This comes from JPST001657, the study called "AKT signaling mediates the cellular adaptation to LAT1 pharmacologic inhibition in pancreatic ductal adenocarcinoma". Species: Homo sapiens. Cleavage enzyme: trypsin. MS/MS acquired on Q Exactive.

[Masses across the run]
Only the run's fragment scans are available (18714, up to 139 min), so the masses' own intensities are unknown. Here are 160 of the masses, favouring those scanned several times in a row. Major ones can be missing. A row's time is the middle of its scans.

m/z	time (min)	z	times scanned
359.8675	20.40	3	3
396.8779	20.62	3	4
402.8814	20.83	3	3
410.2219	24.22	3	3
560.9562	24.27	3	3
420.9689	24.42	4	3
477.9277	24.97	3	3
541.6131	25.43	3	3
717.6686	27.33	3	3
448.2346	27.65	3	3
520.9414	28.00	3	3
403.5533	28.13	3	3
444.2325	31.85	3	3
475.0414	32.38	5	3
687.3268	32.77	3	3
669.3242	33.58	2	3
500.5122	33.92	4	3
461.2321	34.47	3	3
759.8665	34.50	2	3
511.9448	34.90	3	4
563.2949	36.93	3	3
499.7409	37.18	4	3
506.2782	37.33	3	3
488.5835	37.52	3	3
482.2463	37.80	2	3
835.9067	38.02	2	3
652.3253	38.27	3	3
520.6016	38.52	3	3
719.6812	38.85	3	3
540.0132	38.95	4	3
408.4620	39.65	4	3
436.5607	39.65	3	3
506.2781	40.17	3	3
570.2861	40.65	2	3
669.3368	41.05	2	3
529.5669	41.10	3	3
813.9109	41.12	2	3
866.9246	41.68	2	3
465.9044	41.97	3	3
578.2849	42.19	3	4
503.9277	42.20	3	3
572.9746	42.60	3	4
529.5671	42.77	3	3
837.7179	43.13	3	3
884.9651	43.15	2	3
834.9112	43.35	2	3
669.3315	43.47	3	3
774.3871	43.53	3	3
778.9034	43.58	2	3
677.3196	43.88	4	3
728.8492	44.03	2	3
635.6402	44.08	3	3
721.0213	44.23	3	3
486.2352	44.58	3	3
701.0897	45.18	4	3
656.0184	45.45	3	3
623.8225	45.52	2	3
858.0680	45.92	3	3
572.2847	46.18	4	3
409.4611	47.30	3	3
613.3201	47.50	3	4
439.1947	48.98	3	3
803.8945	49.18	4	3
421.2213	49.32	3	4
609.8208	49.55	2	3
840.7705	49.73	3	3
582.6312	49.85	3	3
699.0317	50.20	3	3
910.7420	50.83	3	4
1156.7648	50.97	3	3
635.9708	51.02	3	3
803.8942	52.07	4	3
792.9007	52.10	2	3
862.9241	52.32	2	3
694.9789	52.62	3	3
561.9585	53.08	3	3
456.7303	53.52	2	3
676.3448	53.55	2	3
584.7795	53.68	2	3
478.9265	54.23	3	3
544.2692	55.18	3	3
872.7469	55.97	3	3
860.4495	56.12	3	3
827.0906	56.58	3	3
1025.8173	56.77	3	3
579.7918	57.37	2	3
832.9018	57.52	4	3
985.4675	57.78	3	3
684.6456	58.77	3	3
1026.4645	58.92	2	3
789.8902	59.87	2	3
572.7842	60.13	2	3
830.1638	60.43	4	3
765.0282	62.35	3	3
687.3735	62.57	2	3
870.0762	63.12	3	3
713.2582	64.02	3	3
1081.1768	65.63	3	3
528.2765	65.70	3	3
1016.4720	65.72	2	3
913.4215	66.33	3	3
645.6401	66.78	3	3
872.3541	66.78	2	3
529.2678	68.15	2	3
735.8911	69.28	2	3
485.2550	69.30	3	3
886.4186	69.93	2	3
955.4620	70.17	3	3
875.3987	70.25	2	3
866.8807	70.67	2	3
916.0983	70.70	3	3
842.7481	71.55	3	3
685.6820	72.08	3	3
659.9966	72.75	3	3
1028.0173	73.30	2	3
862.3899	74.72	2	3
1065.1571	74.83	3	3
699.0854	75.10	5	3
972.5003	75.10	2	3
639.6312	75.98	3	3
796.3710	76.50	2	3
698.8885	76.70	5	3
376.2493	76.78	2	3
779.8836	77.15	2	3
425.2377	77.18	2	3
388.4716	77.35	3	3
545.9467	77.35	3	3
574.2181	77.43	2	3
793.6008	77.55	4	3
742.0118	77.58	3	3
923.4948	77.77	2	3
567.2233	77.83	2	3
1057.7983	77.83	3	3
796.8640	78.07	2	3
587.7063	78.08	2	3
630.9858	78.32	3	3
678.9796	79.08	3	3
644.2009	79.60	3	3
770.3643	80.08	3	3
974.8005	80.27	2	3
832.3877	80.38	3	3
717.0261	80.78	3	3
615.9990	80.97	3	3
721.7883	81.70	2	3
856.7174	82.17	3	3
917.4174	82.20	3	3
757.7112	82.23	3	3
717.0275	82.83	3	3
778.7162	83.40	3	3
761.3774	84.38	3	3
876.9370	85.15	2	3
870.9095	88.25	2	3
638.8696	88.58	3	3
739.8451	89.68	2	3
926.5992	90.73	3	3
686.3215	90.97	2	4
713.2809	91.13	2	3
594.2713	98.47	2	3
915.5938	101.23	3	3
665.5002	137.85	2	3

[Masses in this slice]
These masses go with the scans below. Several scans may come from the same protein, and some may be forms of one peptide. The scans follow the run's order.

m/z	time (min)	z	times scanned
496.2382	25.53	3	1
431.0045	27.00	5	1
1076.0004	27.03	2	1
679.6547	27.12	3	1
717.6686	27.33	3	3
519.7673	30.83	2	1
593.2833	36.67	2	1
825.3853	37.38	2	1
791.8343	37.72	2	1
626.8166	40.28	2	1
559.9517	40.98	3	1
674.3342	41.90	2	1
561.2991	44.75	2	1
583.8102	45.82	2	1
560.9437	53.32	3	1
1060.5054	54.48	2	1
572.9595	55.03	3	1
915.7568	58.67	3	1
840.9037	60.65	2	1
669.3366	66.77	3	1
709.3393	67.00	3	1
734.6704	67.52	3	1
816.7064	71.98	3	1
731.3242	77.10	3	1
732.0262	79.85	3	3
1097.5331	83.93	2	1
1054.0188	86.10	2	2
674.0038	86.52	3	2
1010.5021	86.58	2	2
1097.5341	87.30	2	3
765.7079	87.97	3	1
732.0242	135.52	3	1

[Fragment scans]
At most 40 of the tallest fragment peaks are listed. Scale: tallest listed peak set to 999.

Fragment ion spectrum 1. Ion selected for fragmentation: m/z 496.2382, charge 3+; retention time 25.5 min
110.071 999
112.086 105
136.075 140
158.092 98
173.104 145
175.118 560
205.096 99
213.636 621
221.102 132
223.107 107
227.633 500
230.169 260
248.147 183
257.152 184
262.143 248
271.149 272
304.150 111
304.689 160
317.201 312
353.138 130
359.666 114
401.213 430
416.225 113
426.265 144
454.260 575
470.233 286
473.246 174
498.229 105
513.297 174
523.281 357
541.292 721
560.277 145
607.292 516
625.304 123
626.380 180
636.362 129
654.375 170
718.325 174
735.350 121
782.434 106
Annotated peaks:
mz,ion
175.12,y1 +R
401.21,y3 +PE
353.14,y5^2 +HS[+79.9663]
317.20,b1 +[+229.1629]-S
454.26,b2 +H
227.63,b2^2
541.29,b3 +S
271.15,b3^2
654.38,b4 +I
782.43,b5 +Q
158.09,y1-17
470.23,y4-98
607.29,y5-98
304.15,y5-98^2
735.35,y6-98
523.28,b3-18
262.14,b3-18^2
636.36,b4-18
426.27,a2
513.30,a3
626.38,a4
110.07,imm(H)
112.09,imm(R-17)
230.17,intact tag
Putative peptide: [+229.1629]-SHSIQHS[+79.9663]PER (prob. 99%)
Source protein: Bcl-2-associated transcription factor 1 (BCLAF1, Q9NYF8)

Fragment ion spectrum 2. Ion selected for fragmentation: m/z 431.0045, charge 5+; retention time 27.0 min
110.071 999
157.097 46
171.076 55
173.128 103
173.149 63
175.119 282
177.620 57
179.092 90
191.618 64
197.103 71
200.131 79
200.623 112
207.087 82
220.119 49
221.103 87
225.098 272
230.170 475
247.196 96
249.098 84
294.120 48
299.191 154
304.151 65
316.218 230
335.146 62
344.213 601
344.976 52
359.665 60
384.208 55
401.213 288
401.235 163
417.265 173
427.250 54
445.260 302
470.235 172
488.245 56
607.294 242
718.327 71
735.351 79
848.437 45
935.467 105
Annotated peaks:
mz,ion
175.12,y1 +R
401.21,y3 +PE
344.21,b1 +[+229.1629]-N
445.26,b2 +T
470.24,y4-98
607.29,y5-98
304.15,y5-98^2
735.35,y6-98
848.44,y7-98
935.47,y8-98
427.25,b2-18
316.22,a1
417.27,a2
197.10,internal-HS-28
207.09,internal-HS-18
225.10,internal-HS
110.07,imm(H)
230.17,intact tag
Putative peptide: [+229.1629]-NTPSQHSHSIQHS[+79.9663]PER (prob. 99%)
Source protein: Bcl-2-associated transcription factor 1 (BCLAF1, Q9NYF8)

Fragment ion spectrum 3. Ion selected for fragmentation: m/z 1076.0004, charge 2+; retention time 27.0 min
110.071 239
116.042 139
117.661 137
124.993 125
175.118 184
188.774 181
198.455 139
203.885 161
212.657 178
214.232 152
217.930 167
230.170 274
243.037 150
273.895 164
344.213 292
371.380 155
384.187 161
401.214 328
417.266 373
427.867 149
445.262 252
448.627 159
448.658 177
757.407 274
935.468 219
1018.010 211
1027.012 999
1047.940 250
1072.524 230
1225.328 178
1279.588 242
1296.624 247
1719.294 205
Same neutral mass as scan 2, in a different charge state and at about the same time. Recurring here: scan 2's b1, b2, y1 and y3.
Annotated peaks:
mz,ion
175.12,y1 +R
401.21,y3 +PE
344.21,b1 +[+229.1629]-N
445.26,b2 +T
757.41,b5 +PSQ
384.19,y3-17
935.47,y8-98
1072.52,y9-98
1296.62,y11-98
417.27,a2
1027.01,prec-98^2
110.07,imm(H)
230.17,intact tag
Putative peptide: [+229.1629]-NTPSQHSHSIQHS[+79.9663]PER (prob. 80%); else [+229.1629]-NTPSQHSHS[+79.9663]IQHSPER (prob. 10%); else something else (prob. 10%)
The peaks do not settle the modification site.
Source protein: Bcl-2-associated transcription factor 1 (BCLAF1, Q9NYF8)

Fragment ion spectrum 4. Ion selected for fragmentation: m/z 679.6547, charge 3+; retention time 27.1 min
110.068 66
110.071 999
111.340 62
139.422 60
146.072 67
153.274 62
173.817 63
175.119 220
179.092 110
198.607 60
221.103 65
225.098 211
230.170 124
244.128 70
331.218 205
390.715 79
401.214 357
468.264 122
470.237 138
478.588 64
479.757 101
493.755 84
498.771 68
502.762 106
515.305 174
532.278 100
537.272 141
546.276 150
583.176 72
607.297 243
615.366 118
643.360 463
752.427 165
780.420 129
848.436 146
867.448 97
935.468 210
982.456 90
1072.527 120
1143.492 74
Compared with scan 2, the neutral mass is about 114.04 Da lighter. Shared peaks include that scan's y1 and y3. Shifted by that mass: that scan's b2 to 331.22 (b1 here).
Annotated peaks:
mz,ion
175.12,y1 +R
401.21,y3 +PE
331.22,b1 +[+229.1629]-T
515.31,b3 +PS
643.36,b4 +Q
780.42,b5 +H
390.72,b5^2
867.45,b6 +S
502.76,b7^2 +H
546.28,b8^2 +S
470.24,y4-98
607.30,y5-98
848.44,y7-98
935.47,y8-98
1072.53,y9-98
493.76,b7-18^2
537.27,b8-18^2
615.37,a4
752.43,a5
225.10,internal-HS
110.07,imm(H)
230.17,intact tag
Putative peptide: [+229.1629]-TPSQHSHSIQHS[+79.9663]PER (prob. 99%)
Source protein: Bcl-2-associated transcription factor 1 (BCLAF1, Q9NYF8)

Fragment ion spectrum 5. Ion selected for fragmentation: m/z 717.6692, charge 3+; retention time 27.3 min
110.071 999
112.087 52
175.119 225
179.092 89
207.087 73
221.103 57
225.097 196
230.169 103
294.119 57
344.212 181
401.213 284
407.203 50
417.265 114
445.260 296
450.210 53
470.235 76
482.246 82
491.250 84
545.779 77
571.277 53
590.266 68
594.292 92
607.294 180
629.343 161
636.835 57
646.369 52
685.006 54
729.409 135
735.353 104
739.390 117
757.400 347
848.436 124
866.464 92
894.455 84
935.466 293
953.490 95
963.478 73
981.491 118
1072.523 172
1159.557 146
The same neutral mass as scan 2, in a different charge state and at about the same time. Recurring here: scan 2's b1, b2, y1 and y3.
Annotated peaks:
mz,ion
175.12,y1 +R
401.21,y3 +PE
344.21,b1 +[+229.1629]-N
445.26,b2 +T
629.34,b4 +PS
757.40,b5 +Q
894.46,b6 +H
981.49,b7 +S
491.25,b7^2
470.24,y4-98
607.29,y5-98
735.35,y6-98
848.44,y7-98
935.47,y8-98
1072.52,y9-98
1159.56,y10-98
739.39,b5-18
963.48,b7-18
482.25,b7-18^2
594.29,b9-18^2
417.27,a2
729.41,a5
866.46,a6
685.01,prec-98^3
207.09,internal-HS-18
225.10,internal-HS
450.21,internal-PSQH
110.07,imm(H)
112.09,imm(R-17)
230.17,intact tag
Putative peptide: [+229.1629]-NTPSQHSHSIQHS[+79.9663]PER (prob. 99%)
Source protein: Bcl-2-associated transcription factor 1 (BCLAF1, Q9NYF8)

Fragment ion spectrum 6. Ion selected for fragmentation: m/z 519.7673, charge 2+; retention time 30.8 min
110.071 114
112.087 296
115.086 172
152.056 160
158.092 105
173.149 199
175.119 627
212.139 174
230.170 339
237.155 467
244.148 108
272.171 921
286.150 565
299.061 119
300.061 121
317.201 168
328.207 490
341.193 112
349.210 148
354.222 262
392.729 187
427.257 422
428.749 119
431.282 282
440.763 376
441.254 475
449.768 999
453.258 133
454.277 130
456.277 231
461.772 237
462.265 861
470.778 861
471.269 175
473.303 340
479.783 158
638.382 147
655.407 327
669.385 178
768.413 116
Annotated peaks: nothing assigned
Putative peptide: unassigned

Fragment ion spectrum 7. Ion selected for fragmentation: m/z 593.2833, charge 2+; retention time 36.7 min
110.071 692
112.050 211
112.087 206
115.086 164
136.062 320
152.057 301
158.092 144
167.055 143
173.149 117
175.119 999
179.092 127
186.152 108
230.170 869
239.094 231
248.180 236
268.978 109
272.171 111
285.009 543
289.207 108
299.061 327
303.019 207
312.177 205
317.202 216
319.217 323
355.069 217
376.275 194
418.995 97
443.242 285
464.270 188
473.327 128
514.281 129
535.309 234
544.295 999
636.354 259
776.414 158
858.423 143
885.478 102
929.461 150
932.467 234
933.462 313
Annotated peaks:
mz,ion
175.12,y1 +R
312.18,y2 +H
317.20,b1 +[+229.1629]-S
464.27,b2 +F
535.31,b3 +A
636.35,b4 +T
158.09,y1-17
776.41,b6-98
289.21,a1
544.30,prec-98^2
110.07,imm(H)
112.09,imm(R-17)
230.17,intact tag
Putative peptide: [+229.1629]-SFATAS[+79.9663]HR (prob. 95%)
Source protein: Bcl-2-associated transcription factor 1 (BCLAF1, Q9NYF8)

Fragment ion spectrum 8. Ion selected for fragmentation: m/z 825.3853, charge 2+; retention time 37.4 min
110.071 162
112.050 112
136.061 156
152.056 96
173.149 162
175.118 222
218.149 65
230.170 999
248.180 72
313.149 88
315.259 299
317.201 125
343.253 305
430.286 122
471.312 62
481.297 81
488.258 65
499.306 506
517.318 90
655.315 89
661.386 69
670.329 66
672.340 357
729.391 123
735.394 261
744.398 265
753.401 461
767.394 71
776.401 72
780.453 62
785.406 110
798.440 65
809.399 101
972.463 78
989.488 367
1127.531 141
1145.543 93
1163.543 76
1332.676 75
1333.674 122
Annotated peaks:
mz,ion
175.12,y1 +R
488.26,y5
672.34,y7 +PS
809.40,y8 +H
343.25,b1 +[+229.1629]-I
430.29,b2 +S
655.32,y7-17
989.49,y10-64
499.31,b3-98
315.26,a1
776.40,prec-98^2
313.15,internal-PSAG
110.07,imm(H)
230.17,intact tag
Putative peptide: [+229.1629]-ISS[+79.9663]PM[+15.9949]HPSAGGQR (prob. 99%)
Source protein: Transcription elongation factor SPT5 (SUPT5H, O00267)

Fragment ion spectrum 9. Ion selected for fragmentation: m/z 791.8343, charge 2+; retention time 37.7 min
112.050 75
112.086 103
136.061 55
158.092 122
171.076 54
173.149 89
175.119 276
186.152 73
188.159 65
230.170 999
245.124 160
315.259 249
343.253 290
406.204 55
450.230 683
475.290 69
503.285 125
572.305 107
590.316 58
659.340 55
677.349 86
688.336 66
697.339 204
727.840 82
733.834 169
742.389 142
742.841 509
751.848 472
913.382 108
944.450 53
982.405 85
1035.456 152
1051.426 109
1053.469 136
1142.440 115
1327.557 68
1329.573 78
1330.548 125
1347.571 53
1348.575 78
Annotated peaks:
mz,ion
175.12,y1 +R
450.23,y4 +TSS
343.25,b1 +[+229.1629]-L
503.29,b2 +C[+57.0215]
590.32,b3 +S
677.35,b4 +S
158.09,y1-17
245.12,y2-17
982.41,y10-98
1142.44,y11-98
572.31,b3-18
659.34,b4-18
1035.46,b8-98
315.26,a1
475.29,a2
742.84,prec-98^2
112.09,imm(R-17)
230.17,intact tag
Putative peptide: [+229.1629]-LC[+57.0215]SSS[+79.9663]SSDTSSR (prob. 35%); else [+229.1629]-LC[+57.0215]SSSS[+79.9663]SDTSSR (prob. 35%); else [+229.1629]-LC[+57.0215]SSSSS[+79.9663]DTSSR (prob. 20%); else [+229.1629]-LC[+57.0215]S[+79.9663]SSSSDTSSR (prob. 5%)
The peaks do not settle the modification site.
Source protein: Zinc finger C3HC-type protein 1 (ZC3HC1, Q86WB0)

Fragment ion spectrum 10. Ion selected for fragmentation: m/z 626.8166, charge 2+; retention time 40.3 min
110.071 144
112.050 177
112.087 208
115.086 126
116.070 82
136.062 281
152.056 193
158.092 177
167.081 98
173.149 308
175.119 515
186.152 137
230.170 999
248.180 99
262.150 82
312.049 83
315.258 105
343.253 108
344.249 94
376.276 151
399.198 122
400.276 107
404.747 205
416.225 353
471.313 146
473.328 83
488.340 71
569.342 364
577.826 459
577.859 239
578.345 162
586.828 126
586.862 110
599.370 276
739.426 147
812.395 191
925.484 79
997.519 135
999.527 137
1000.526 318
Annotated peaks:
mz,ion
175.12,y1 +R
262.15,y2 +S
416.23,y4 +PG
343.25,b1 +[+229.1629]-L
400.28,b2 +G
471.31,b3 +A
599.37,b4 +Q
158.09,y1-17
399.20,y4-17
812.40,y9-98
739.43,b6-98
315.26,a1
577.83,prec-98^2
112.09,imm(R-17)
230.17,intact tag
Putative peptide: [+229.1629]-LGAQAS[+79.9663]PGSR (prob. 99%)
Source protein: Endoribonuclease ZC3H12A (ZC3H12A, Q5D1E8)

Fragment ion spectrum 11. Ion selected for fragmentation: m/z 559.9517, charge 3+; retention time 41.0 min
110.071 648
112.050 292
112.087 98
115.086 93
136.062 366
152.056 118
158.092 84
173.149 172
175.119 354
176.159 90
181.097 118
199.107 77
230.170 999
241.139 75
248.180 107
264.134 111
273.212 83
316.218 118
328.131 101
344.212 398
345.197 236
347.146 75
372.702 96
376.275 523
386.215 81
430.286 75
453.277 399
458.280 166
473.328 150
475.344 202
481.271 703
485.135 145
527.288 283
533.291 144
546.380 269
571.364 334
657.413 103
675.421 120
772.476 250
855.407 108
Annotated peaks:
mz,ion
376.28,y1 +K[+229.1629]
475.34,y2 +V
546.38,y3 +A
675.42,y4 +E
772.48,y5 +P
344.21,b1 +[+229.1629]-N
481.27,b2 +H
241.14,b2^2
657.41,y4-18
316.22,a1
453.28,a2
527.29,prec-98^3
110.07,imm(H)
230.17,intact tag
Putative peptide: [+229.1629]-NHPM[+15.9949]T[+79.9663]PEAVK[+229.1629] (prob. 99%)
Source protein: Peroxisomal multifunctional enzyme type 2 (HSD17B4, P51659)

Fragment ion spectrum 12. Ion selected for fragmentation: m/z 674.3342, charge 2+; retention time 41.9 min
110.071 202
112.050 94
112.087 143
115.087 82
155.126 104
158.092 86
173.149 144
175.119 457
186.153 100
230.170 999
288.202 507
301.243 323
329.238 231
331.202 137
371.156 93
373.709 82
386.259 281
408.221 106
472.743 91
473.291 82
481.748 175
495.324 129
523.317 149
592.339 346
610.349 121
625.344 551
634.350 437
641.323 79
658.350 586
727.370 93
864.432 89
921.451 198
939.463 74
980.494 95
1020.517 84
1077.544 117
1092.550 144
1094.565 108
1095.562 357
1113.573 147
Annotated peaks:
mz,ion
175.12,y1 +R
288.20,y2 +L
658.35,y6
329.24,b1 +[+229.1629]-V
386.26,b2 +G
523.32,b3 +H
158.09,y1-17
641.32,y6-17
727.37,y7-98
864.43,y8-98
921.45,y9-98
592.34,b4-98
373.71,b6-98^2
481.75,b8-98^2
301.24,a1
495.32,a3
625.34,prec-98^2
371.16,internal-PGSE
110.07,imm(H)
112.09,imm(R-17)
230.17,intact tag
Putative peptide: [+229.1629]-VGHS[+79.9663]PGSELR (prob. 99%)
Source protein: Myb-related protein A (MYBL1, P10243)

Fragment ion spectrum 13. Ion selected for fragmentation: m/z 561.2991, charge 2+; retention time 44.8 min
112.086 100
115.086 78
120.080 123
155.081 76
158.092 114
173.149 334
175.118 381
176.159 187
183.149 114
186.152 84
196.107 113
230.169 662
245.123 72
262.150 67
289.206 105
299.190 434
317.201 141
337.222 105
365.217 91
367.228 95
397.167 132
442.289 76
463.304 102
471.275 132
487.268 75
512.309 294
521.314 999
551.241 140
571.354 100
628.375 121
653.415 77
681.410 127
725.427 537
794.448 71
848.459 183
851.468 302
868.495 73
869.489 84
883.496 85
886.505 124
Annotated peaks:
mz,ion
175.12,y1 +R
262.15,y2 +S
571.35,y5 +PIV
628.38,y6 +G
725.43,y7 +P
397.17,b1 +[+229.1629]-S[+79.9663]
551.24,b3 +PG
158.09,y1-17
245.12,y2-17
512.31,prec-98^2
365.22,internal-PGPI
112.09,imm(R-17)
230.17,intact tag
Putative peptide: [+229.1629]-S[+79.9663]PGPIVSR (prob. 99%)
Source protein: Zinc finger C3HC-type protein 1 (ZC3HC1, Q86WB0)

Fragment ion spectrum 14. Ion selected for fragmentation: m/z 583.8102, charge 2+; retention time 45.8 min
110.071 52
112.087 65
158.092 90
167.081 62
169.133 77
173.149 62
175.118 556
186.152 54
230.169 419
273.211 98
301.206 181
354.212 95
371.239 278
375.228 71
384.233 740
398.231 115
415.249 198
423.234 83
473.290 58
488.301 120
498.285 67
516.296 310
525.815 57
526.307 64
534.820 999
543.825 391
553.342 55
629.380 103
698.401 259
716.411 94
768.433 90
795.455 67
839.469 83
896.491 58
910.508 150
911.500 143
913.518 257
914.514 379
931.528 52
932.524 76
Annotated peaks:
mz,ion
175.12,y1 +R
371.24,y3 +PV
301.21,b1 +[+229.1629]-A
415.25,b2 +N
516.30,b3 +T
629.38,b4 +L
158.09,y1-17
354.21,y3-17
553.34,y5-98
768.43,y7-98
498.29,b3-18
698.40,b5-98
795.46,b6-98
273.21,a1
488.30,a3
534.82,prec-98^2
112.09,imm(R-17)
230.17,intact tag
Putative peptide: [+229.1629]-ANTLS[+79.9663]PVR (prob. 99%)
Source protein: Inactive tyrosine-protein kinase PEAK1 (PEAK1, Q9H792)

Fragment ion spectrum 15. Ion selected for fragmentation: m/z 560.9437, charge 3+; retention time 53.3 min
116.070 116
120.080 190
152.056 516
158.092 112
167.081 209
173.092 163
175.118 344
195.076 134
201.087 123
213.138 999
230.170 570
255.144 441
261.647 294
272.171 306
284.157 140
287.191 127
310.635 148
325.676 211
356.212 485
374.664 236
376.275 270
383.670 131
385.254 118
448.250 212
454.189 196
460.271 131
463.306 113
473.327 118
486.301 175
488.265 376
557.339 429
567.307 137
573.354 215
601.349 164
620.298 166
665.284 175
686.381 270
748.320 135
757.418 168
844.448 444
Annotated peaks:
mz,ion
175.12,y1 +R
272.17,y2 +P
385.25,y3 +L
486.30,y4 +T
557.34,y5 +A
686.38,y6 +E
757.42,y7 +A
844.45,y8 +S
287.19,b1 +[+229.1629]-G
454.19,b2 +S[+79.9663]
665.28,b4 +PN
158.09,y1-17
255.14,y2-17
356.21,b2-98
567.31,b4-98
748.32,b5-18
173.09,internal-TA
201.09,internal-AE
230.17,intact tag
Putative peptide: [+229.1629]-GS[+79.9663]PNTASAEATLPR (prob. 99%)
Source protein: Integrator complex assembly factor BRAT1 (BRAT1, Q6PJG6)

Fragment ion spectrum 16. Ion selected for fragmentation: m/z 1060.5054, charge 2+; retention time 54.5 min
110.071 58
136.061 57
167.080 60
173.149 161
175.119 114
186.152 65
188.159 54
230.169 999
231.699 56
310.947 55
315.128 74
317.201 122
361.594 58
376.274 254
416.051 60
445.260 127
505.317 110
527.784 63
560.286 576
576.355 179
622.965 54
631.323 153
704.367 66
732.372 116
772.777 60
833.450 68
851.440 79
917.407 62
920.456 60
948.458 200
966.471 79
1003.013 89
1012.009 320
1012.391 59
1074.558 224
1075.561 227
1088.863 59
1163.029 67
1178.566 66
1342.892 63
Annotated peaks:
mz,ion
376.27,y1 +K[+229.1629]
505.32,y2 +E
576.36,y3 +A
833.45,y5 +EQ
1074.56,y8 +PGS
317.20,b1 +[+229.1629]-S
445.26,b2 +Q
560.29,b3 +D
631.32,b4 +A
732.37,b5 +T
948.46,b7-98
315.13,internal-QDA
230.17,intact tag
1075.56,y8 13C
Putative peptide: [+229.1629]-SQDATFS[+79.9663]PGSEQAEK[+229.1629] (prob. 95%)
Source protein: Zinc finger C3HC-type protein 1 (ZC3HC1, Q86WB0)

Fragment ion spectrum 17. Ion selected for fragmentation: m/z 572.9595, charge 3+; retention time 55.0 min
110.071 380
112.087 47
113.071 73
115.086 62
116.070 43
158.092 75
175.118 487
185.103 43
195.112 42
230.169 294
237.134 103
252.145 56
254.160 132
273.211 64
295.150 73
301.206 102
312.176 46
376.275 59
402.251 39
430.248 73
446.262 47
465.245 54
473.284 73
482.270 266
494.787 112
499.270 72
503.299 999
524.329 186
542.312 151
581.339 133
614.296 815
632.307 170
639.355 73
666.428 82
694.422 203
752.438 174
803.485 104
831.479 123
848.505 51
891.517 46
Annotated peaks:
mz,ion
175.12,y1 +R
312.18,y2 +H
524.33,y4 +VL
639.36,y5 +D
752.44,y6 +L
503.30,y8^2 +PR
301.21,b1 +[+229.1629]-A
430.25,b2 +E
158.09,y1-17
295.15,y2-17
891.52,y7-17
446.26,y7-17^2
494.79,y8-17^2
499.27,b3-98
614.30,b4-98
273.21,a1
402.25,a2
254.16,internal-PR
465.25,internal-DVLH
482.27,internal-DPRL
581.34,internal-PRLDV
694.42,internal-PRLDVL
110.07,imm(H)
112.09,imm(R-17)
230.17,intact tag
Putative peptide: [+229.1629]-AES[+79.9663]DPRLDVLHR (prob. 99%)
Source protein: Centrosome-associated protein 350 (CEP350, Q5VT06)

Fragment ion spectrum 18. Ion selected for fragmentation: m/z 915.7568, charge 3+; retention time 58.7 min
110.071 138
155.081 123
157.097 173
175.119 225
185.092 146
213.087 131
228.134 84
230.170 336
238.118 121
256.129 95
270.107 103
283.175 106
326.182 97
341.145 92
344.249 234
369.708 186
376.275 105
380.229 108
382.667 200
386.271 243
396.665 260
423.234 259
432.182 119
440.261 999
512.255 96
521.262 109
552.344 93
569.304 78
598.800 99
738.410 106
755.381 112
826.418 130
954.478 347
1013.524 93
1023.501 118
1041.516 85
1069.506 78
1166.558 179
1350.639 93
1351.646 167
Annotated peaks:
mz,ion
175.12,y1 +R
440.26,y4 +PPA
569.30,y5 +E
755.38,y6 +W
826.42,y7 +A
954.48,y9 +GA
1069.51,y10 +D
1166.56,y11 +P
1350.64,y13 +PS
386.27,b1 +[+229.1629]-R
326.18,y3-17
423.23,y4-17
552.34,b3-98
738.41,b5-98
369.71,b5-98^2
1041.52,b8-98
521.26,b8-98^2
155.08,internal-PG
157.10,internal-SP-28
185.09,internal-SP
213.09,internal-PD
238.12,internal-PGT-18
256.13,internal-PGT
270.11,internal-PDG
341.15,internal-PDGA
230.17,intact tag
1351.65,y13 13C
Putative peptide: [+229.1629]-RPS[+79.9663]ADSESPGTPSPDGAAWEPPAR with an M+1 precursor (prob. 95%)
Source protein: Rho guanine nucleotide exchange factor 17 (ARHGEF17, Q96PE2)

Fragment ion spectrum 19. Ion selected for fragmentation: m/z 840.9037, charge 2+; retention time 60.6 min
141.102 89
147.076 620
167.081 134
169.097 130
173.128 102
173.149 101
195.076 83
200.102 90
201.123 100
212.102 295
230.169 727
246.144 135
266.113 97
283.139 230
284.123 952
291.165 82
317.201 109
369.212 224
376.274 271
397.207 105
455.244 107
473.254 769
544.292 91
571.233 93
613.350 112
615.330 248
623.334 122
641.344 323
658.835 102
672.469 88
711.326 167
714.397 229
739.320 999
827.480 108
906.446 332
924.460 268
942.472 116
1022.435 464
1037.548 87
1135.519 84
Annotated peaks:
mz,ion
147.08,y1 +Q
246.14,y2 +V
317.20,b1 +[+229.1629]-S
571.23,b3 +SS[+79.9663]
739.32,b5 +PA
1022.44,b8 +PAD
1135.52,b9 +I
473.25,b3-98
641.34,b5-98
924.46,b8-98
1037.55,b9-98
711.33,a5
141.10,internal-PA-28
169.10,internal-PA
173.13,internal-TV-28
200.10,internal-AQ
201.12,internal-TV
284.12,internal-PAD
397.21,internal-PADI
230.17,intact tag
Putative peptide: [+229.1629]-SSS[+79.9663]PAPADIAQTVQ (prob. 75%); else [+229.1629]-SS[+79.9663]SPAPADIAQTVQ (prob. 20%)
The peaks do not settle the modification site.
Source protein: Ras GTPase-activating protein-binding protein 1 (G3BP1, Q13283)

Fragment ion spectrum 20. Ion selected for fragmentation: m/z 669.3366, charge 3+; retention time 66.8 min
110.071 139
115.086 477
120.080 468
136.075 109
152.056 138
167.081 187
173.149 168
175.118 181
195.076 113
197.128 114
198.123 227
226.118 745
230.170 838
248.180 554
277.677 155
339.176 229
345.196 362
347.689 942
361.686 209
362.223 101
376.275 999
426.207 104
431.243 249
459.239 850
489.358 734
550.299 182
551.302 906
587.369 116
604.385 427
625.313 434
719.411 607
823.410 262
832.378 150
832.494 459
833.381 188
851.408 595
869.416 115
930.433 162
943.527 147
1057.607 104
Annotated peaks:
mz,ion
376.28,y1 +K[+229.1629]
489.36,y2 +I
604.39,y3 +D
719.41,y4 +D
832.49,y5 +L
1057.61,y7 +PQ
345.20,b1 +[+229.1629]-D
459.24,b2 +N
943.53,y6-17
625.31,b4-98
851.41,b6-98
431.24,a2
198.12,internal-PQ-28
226.12,internal-PQ
230.17,intact tag
Putative peptide: [+229.1629]-DNPS[+79.9663]PEPQLDDIK[+229.1629] (prob. 99%)
Source protein: ELL-associated factor 1 (EAF1, Q96JC9)

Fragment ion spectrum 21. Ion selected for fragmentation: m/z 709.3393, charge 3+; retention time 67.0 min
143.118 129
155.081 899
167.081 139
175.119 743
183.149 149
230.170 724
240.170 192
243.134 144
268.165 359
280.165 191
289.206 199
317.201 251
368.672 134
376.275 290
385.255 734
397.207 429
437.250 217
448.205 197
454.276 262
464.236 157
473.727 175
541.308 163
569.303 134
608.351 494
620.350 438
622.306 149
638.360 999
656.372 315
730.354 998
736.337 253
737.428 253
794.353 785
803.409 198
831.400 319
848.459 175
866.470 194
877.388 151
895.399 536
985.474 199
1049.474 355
Annotated peaks:
mz,ion
175.12,y1 +R
385.26,y3 +PL
736.34,y6 +PSS[+79.9663]
368.67,y6^2
317.20,b1 +[+229.1629]-S
464.24,b2 +M[+15.9949]
622.31,b4 +GT
794.35,b6 +GD
895.40,b7 +T
1049.47,b9 +PG
454.28,y4-98
541.31,y5-98
638.36,y6-98
737.43,y7-98
866.47,y8-98
473.73,y8-18^2
730.35,b6-64
831.40,b7-64
877.39,b7-18
985.47,b9-64
289.21,a1
155.08,internal-PG
243.13,internal-LE
268.17,internal-PGL
397.21,internal-PGLE
230.17,intact tag
Putative peptide: [+229.1629]-SM[+15.9949]GTGDTPGLEVPSS[+79.9663]PLR (prob. 95%)
Source protein: Zinc finger C3HC-type protein 1 (ZC3HC1, Q86WB0)

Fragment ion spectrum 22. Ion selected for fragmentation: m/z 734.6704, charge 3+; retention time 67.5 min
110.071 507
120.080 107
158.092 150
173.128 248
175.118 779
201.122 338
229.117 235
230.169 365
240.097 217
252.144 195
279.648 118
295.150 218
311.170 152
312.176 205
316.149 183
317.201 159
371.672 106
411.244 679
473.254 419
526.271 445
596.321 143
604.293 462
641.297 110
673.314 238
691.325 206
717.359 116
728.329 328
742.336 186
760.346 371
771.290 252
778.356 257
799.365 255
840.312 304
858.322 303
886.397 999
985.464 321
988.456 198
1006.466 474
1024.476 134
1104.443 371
Annotated peaks:
mz,ion
175.12,y1 +R
312.18,y2 +H
411.24,y3 +V
526.27,y4 +D
641.30,y5 +D
728.33,y6 +S
799.37,y7 +A
886.40,y8 +S
985.46,y9 +V
317.20,b1 +[+229.1629]-S
1104.44,b8
158.09,y1-17
295.15,y2-17
473.25,b3-98
604.29,b4-98
691.33,b5-98
771.29,b5-18
778.36,b6-98
858.32,b6-18
1006.47,b8-98
173.13,internal-SI-28
201.12,internal-SI
229.12,internal-ID
316.15,internal-SID
110.07,imm(H)
230.17,intact tag
Putative peptide: [+229.1629]-SSS[+79.9663]MSSIDLVSASDDVHR (prob. 60%); else [+229.1629]-SS[+79.9663]SMSSIDLVSASDDVHR (prob. 35%)
The peaks do not settle the modification site.
Source protein: Ceramide transfer protein (CERT1, Q9Y5P4)

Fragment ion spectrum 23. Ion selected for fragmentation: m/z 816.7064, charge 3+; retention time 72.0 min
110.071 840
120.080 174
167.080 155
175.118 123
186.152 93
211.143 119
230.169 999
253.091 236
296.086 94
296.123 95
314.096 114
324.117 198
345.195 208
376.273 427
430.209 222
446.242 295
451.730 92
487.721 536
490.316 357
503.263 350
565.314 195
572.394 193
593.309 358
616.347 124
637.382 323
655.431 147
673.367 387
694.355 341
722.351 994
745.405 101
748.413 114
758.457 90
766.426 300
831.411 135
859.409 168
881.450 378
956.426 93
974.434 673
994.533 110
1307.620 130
Annotated peaks:
mz,ion
376.27,y1 +K[+229.1629]
490.32,y2 +N
637.38,y3 +F
766.43,y4 +E
881.45,y5 +D
994.53,y6 +I
345.20,b1 +[+229.1629]-D
446.24,b2 +T
593.31,b3 +F
722.35,b4 +E
859.41,b5 +H
430.21,b5^2
974.43,b6 +D
487.72,b6^2
748.41,y4-18
956.43,b6-18
565.31,a3
694.36,a4
831.41,a5
253.09,internal-HD
110.07,imm(H)
120.08,imm(F)
230.17,intact tag
Putative peptide: [+229.1629]-DTFEHDPS[+79.9663]ESIDEFNK[+229.1629] (prob. 55%); else [+229.1629]-DTFEHDPSES[+79.9663]IDEFNK[+229.1629] (prob. 45%)
The peaks do not settle the modification site.
Source protein: Bcl-2-associated transcription factor 1 (BCLAF1, Q9NYF8)

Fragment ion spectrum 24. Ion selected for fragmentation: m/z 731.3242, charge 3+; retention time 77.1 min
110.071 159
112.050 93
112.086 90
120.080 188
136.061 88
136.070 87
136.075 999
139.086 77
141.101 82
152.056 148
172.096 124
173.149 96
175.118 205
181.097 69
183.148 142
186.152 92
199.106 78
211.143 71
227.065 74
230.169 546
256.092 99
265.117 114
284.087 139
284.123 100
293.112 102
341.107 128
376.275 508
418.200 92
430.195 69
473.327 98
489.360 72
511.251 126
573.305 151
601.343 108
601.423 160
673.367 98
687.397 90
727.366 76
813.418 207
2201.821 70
Annotated peaks: nothing assigned
Putative peptide: no confident match

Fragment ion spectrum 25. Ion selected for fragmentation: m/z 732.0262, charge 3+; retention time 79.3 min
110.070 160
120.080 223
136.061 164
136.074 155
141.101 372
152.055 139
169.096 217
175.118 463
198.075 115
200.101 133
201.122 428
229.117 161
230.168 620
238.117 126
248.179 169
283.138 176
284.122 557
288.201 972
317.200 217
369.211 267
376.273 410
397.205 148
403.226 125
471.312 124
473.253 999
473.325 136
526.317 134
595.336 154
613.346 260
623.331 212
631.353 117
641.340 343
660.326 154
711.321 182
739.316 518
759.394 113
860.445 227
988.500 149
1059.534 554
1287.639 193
Annotated peaks:
mz,ion
175.12,y1 +R
288.20,y2 +L
403.23,y3 +D
660.33,y5 +QE
759.39,y6 +V
860.45,y7 +T
988.50,y8 +Q
1059.53,y9 +A
1287.64,y11 +DI
317.20,b1 +[+229.1629]-S
739.32,b5
473.25,b3-98
641.34,b5-98
711.32,a5
141.10,internal-PA-28
169.10,internal-PA
200.10,internal-AQ
201.12,internal-TV
229.12,internal-DI
284.12,internal-PAD
397.21,internal-PADI
230.17,intact tag
Putative peptide: [+229.1629]-SSS[+79.9663]PAPADIAQTVQEDLR (prob. 80%); else [+229.1629]-SS[+79.9663]SPAPADIAQTVQEDLR (prob. 20%)
The peaks do not settle the modification site.
Source protein: Ras GTPase-activating protein-binding protein 1 (G3BP1, Q13283)

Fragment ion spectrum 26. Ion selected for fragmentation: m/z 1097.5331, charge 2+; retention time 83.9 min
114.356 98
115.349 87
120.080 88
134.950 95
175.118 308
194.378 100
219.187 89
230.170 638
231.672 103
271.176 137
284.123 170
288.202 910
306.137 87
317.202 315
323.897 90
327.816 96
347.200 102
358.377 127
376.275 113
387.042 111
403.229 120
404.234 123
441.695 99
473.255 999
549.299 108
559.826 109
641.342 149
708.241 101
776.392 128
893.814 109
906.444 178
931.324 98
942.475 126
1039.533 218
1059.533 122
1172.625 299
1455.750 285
Annotated peaks:
mz,ion
175.12,y1 +R
288.20,y2 +L
403.23,y3 +D
1059.53,y9
1172.63,y10 +I
1455.75,y13 +PAD
317.20,b1 +[+229.1629]-S
404.23,b2 +S
271.18,y2-17
473.26,b3-98
641.34,b5-98
284.12,internal-PAD
230.17,intact tag
Putative peptide: [+229.1629]-SSS[+79.9663]PAPADIAQTVQEDLR (prob. 98%)
Source protein: Ras GTPase-activating protein-binding protein 1 (G3BP1, Q13283)

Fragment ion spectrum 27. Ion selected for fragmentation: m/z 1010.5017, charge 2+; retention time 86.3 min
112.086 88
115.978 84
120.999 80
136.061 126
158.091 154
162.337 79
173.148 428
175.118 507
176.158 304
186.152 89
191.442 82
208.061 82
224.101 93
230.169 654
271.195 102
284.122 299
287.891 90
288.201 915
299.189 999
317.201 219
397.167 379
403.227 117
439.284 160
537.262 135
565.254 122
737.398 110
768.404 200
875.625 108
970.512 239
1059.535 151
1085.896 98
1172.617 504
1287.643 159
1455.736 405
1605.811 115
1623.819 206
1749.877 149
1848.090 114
Compared with scan 26, the neutral mass is about 174.06 Da lighter. The peaks in common include scan 26's y1, y2, y3, y9, y10 and y13.
Annotated peaks:
mz,ion
175.12,y1 +R
288.20,y2 +L
403.23,y3 +D
1059.54,y9
1172.62,y10 +I
1287.64,y11 +D
1455.74,y13 +PA
1623.82,y15 +PA
397.17,b1 +[+229.1629]-S[+79.9663]
565.25,b3 +PA
158.09,y1-17
1605.81,y15-18
537.26,a3
284.12,internal-PAD
112.09,imm(R-17)
230.17,intact tag
Putative peptide: [+229.1629]-S[+79.9663]PAPADIAQTVQEDLR (prob. 99%)
Source protein: Ras GTPase-activating protein-binding protein 1 (G3BP1, Q13283)

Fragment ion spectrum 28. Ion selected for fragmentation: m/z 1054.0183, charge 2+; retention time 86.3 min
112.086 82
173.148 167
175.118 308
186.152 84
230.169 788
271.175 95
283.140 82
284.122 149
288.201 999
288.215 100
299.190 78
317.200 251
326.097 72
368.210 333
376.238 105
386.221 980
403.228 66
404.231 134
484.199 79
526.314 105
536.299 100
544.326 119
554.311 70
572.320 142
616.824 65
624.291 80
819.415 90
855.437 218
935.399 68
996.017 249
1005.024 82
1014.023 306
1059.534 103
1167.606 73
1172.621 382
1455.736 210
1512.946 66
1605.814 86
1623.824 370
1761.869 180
Relative to scan 26, the neutral mass is about 87.03 Da lighter. Recurring here: scan 26's b1, y1, y2, y3, y9, y10 and y13.
Annotated peaks:
mz,ion
175.12,y1 +R
288.20,y2 +L
403.23,y3 +D
1059.53,y9
1172.62,y10 +I
1455.74,y13 +PAD
1623.82,y15 +PA
317.20,b1 +[+229.1629]-S
484.20,b2 +S[+79.9663]
935.40,b7
271.18,y2-17
1605.81,y15-18
386.22,b2-98
554.31,b4-98
1005.02,prec-98^2
284.12,internal-PAD
112.09,imm(R-17)
230.17,intact tag
Putative peptide: [+229.1629]-SS[+79.9663]PAPADIAQTVQEDLR (prob. 98%)
Source protein: Ras GTPase-activating protein-binding protein 1 (G3BP1, Q13283)

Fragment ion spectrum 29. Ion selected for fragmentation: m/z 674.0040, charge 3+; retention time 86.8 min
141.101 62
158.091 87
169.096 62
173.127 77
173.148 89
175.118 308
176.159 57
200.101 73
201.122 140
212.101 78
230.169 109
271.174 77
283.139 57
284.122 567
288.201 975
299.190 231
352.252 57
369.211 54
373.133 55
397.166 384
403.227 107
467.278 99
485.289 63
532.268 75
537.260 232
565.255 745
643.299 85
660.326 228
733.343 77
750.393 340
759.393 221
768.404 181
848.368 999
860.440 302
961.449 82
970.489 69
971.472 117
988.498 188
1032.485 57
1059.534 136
The same neutral mass as scan 27, in a different charge state and at about the same time. The peaks in common include that scan's b1, b3, y1, y2, y3 and y9.
Annotated peaks:
mz,ion
175.12,y1 +R
288.20,y2 +L
403.23,y3 +D
532.27,y4 +E
660.33,y5 +Q
759.39,y6 +V
860.44,y7 +T
988.50,y8 +Q
1059.53,y9 +A
397.17,b1 +[+229.1629]-S[+79.9663]
565.26,b3 +PA
733.34,b5 +PA
848.37,b6 +D
961.45,b7 +I
1032.49,b8 +A
158.09,y1-17
271.17,y2-17
643.30,y5-17
970.49,y8-18
971.47,y8-17
467.28,b3-98
750.39,b6-98
537.26,a3
141.10,internal-PA-28
169.10,internal-PA
173.13,internal-TV-28
200.10,internal-AQ
201.12,internal-TV
284.12,internal-PAD
373.13,internal-QED
230.17,intact tag
Putative peptide: [+229.1629]-S[+79.9663]PAPADIAQTVQEDLR (prob. 99%)
Source protein: Ras GTPase-activating protein-binding protein 1 (G3BP1, Q13283)

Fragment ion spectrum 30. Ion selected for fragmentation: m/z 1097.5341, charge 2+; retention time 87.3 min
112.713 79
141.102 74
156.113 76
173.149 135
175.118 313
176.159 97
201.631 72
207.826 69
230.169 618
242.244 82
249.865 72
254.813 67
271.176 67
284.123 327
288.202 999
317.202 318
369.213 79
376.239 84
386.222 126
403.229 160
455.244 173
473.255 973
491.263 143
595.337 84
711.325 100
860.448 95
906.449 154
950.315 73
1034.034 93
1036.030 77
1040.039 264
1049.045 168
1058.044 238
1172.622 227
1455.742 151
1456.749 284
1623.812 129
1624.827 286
The same precursor as scan 26, but 3 min later. Recurring here: scan 26's b1, y1, y2, y3, y10 and y13.
Annotated peaks:
mz,ion
175.12,y1 +R
288.20,y2 +L
403.23,y3 +D
860.45,y7
1172.62,y10 +IAQ
1455.74,y13 +PAD
317.20,b1 +[+229.1629]-S
271.18,y2-17
386.22,b2-18
473.26,b3-98
376.24,a2
284.12,internal-PAD
230.17,intact tag
Putative peptide: [+229.1629]-SSS[+79.9663]PAPADIAQTVQEDLR (prob. 70%); else [+229.1629]-SS[+79.9663]SPAPADIAQTVQEDLR (prob. 15%)
The peaks do not settle the modification site.
Source protein: Ras GTPase-activating protein-binding protein 1 (G3BP1, Q13283)

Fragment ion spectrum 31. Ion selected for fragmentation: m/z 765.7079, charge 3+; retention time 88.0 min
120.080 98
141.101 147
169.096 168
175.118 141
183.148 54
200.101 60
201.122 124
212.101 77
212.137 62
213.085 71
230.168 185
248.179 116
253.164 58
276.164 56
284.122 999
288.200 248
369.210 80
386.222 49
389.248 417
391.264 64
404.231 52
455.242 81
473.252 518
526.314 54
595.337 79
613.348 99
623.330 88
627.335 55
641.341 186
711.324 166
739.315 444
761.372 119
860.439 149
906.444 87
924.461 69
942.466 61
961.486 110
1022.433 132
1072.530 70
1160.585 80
Relative to scan 26, the neutral mass is about 101.05 Da heavier. Shared peaks include that scan's b2. Shifted by that mass: that scan's y1 to 276.16 (y2 here), y2 to 389.25 (y3 here), y9 to 1160.59 (y10 here).
Annotated peaks:
mz,ion
276.16,y2 +RT
389.25,y3 +L
761.37,y6 +QED
860.44,y7 +V
961.49,y8 +T
1160.59,y10 +AQ
404.23,b2 +[+229.1629]-SS
739.32,b5 +S[+79.9663]PA
1022.43,b8 +PAD
386.22,b2-18
473.25,b3-98
641.34,b5-98
924.46,b8-98
711.32,a5
141.10,internal-PA-28
169.10,internal-PA
200.10,internal-AQ
201.12,internal-TV
284.12,internal-PAD
230.17,intact tag
Putative peptide: [+229.1629]-SSS[+79.9663]PAPADIAQTVQEDLRT (prob. 95%)
Source protein: Ras GTPase-activating protein-binding protein 1 (G3BP1, Q13283)

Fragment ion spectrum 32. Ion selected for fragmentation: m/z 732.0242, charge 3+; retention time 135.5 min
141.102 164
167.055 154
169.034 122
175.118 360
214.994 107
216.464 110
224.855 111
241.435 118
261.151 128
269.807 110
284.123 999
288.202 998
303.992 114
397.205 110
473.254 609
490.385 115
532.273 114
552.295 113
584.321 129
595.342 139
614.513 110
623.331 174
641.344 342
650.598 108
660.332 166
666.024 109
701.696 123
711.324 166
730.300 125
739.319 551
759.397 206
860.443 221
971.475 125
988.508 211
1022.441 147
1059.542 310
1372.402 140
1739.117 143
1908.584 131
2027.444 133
Same neutral mass as scan 26, at another charge, but 52 min later. Shared peaks include that scan's y1, y2 and y9.
Annotated peaks:
mz,ion
175.12,y1 +R
288.20,y2 +L
532.27,y4 +ED
660.33,y5 +Q
759.40,y6 +V
860.44,y7 +T
988.51,y8 +Q
1059.54,y9 +A
739.32,b5
1022.44,b8 +PAD
971.48,y8-17
473.25,b3-98
641.34,b5-98
711.32,a5
284.12,internal-PAD
397.21,internal-PADI
Putative peptide: [+229.1629]-SSS[+79.9663]PAPADIAQTVQEDLR (prob. 70%); else [+229.1629]-SS[+79.9663]SPAPADIAQTVQEDLR (prob. 20%); else [+229.1629]-S[+79.9663]SSPAPADIAQTVQEDLR (prob. 5%)
The peaks do not settle the modification site.
Source protein: Ras GTPase-activating protein-binding protein 1 (G3BP1, Q13283)

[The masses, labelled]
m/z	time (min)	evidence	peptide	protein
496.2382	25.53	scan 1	[+229.1629]-SHSIQHS[+79.9663]PER	BCLAF1
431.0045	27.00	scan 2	[+229.1629]-NTPSQHSHSIQHS[+79.9663]PER	BCLAF1
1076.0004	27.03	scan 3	[+229.1629]-NTPSQHSHSIQHS[+79.9663]PER (site uncertain)	BCLAF1
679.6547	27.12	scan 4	[+229.1629]-TPSQHSHSIQHS[+79.9663]PER	BCLAF1
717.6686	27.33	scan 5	[+229.1629]-NTPSQHSHSIQHS[+79.9663]PER	BCLAF1
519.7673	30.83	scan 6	unknown	-
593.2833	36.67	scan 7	[+229.1629]-SFATAS[+79.9663]HR	BCLAF1
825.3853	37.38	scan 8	[+229.1629]-ISS[+79.9663]PM[+15.9949]HPSAGGQR	SUPT5H
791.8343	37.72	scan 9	[+229.1629]-LC[+57.0215]SSS[+79.9663]SSDTSSR (site uncertain)	ZC3HC1
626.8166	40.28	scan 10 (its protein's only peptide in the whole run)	[+229.1629]-LGAQAS[+79.9663]PGSR	ZC3H12A (rests on one peptide)
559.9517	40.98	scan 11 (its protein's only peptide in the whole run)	[+229.1629]-NHPM[+15.9949]T[+79.9663]PEAVK[+229.1629]	HSD17B4 (rests on one peptide)
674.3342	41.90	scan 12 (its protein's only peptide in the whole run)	[+229.1629]-VGHS[+79.9663]PGSELR	MYBL1 (rests on one peptide)
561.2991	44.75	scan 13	[+229.1629]-S[+79.9663]PGPIVSR	ZC3HC1
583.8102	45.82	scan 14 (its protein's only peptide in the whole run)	[+229.1629]-ANTLS[+79.9663]PVR	PEAK1 (rests on one peptide)
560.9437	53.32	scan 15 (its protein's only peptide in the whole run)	[+229.1629]-GS[+79.9663]PNTASAEATLPR	BRAT1 (rests on one peptide)
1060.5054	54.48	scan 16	[+229.1629]-SQDATFS[+79.9663]PGSEQAEK[+229.1629]	ZC3HC1
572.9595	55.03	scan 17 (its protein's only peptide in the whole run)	[+229.1629]-AES[+79.9663]DPRLDVLHR	CEP350 (rests on one peptide)
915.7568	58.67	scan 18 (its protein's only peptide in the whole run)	[+229.1629]-RPS[+79.9663]ADSESPGTPSPDGAAWEPPAR with an M+1 precursor	ARHGEF17 (rests on one peptide)
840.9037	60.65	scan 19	[+229.1629]-SSS[+79.9663]PAPADIAQTVQ (site uncertain)	G3BP1
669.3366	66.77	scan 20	[+229.1629]-DNPS[+79.9663]PEPQLDDIK[+229.1629]	EAF1
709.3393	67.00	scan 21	[+229.1629]-SM[+15.9949]GTGDTPGLEVPSS[+79.9663]PLR	ZC3HC1
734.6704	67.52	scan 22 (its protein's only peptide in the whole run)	[+229.1629]-SSS[+79.9663]MSSIDLVSASDDVHR (site uncertain)	CERT1 (rests on one peptide)
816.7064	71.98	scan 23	[+229.1629]-DTFEHDPS[+79.9663]ESIDEFNK[+229.1629] (site uncertain)	BCLAF1
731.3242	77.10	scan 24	unknown	-
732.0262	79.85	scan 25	[+229.1629]-SSS[+79.9663]PAPADIAQTVQEDLR (site uncertain)	G3BP1
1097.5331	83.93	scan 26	[+229.1629]-SSS[+79.9663]PAPADIAQTVQEDLR	G3BP1
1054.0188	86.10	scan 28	[+229.1629]-SS[+79.9663]PAPADIAQTVQEDLR	G3BP1
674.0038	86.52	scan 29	[+229.1629]-S[+79.9663]PAPADIAQTVQEDLR	G3BP1
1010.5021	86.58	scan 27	[+229.1629]-S[+79.9663]PAPADIAQTVQEDLR	G3BP1
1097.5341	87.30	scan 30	[+229.1629]-SSS[+79.9663]PAPADIAQTVQEDLR (site uncertain)	G3BP1
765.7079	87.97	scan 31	[+229.1629]-SSS[+79.9663]PAPADIAQTVQEDLRT	G3BP1
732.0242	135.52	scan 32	[+229.1629]-SSS[+79.9663]PAPADIAQTVQEDLR (site uncertain)	G3BP1

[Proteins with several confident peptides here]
- Scans 1, 2, 3, 4, 5, 7 and 23: 5 peptides of Bcl-2-associated transcription factor 1 (BCLAF1, Q9NYF8). These scans cover residues 189-204, 256-271 and 422-429 of its 920 residues.
- Scans 9, 13, 16 and 21: 4 peptides of Zinc finger C3HC-type protein 1 (ZC3HC1, Q86WB0). These scans cover residues 329-351, 381-398 and 405-416 of its 502 residues.
- Scans 19, 25, 26, 27, 28, 29, 30, 31 and 32: 5 peptides of Ras GTPase-activating protein-binding protein 1 (G3BP1, Q13283). These scans cover residues 230-248 of its 466 residues.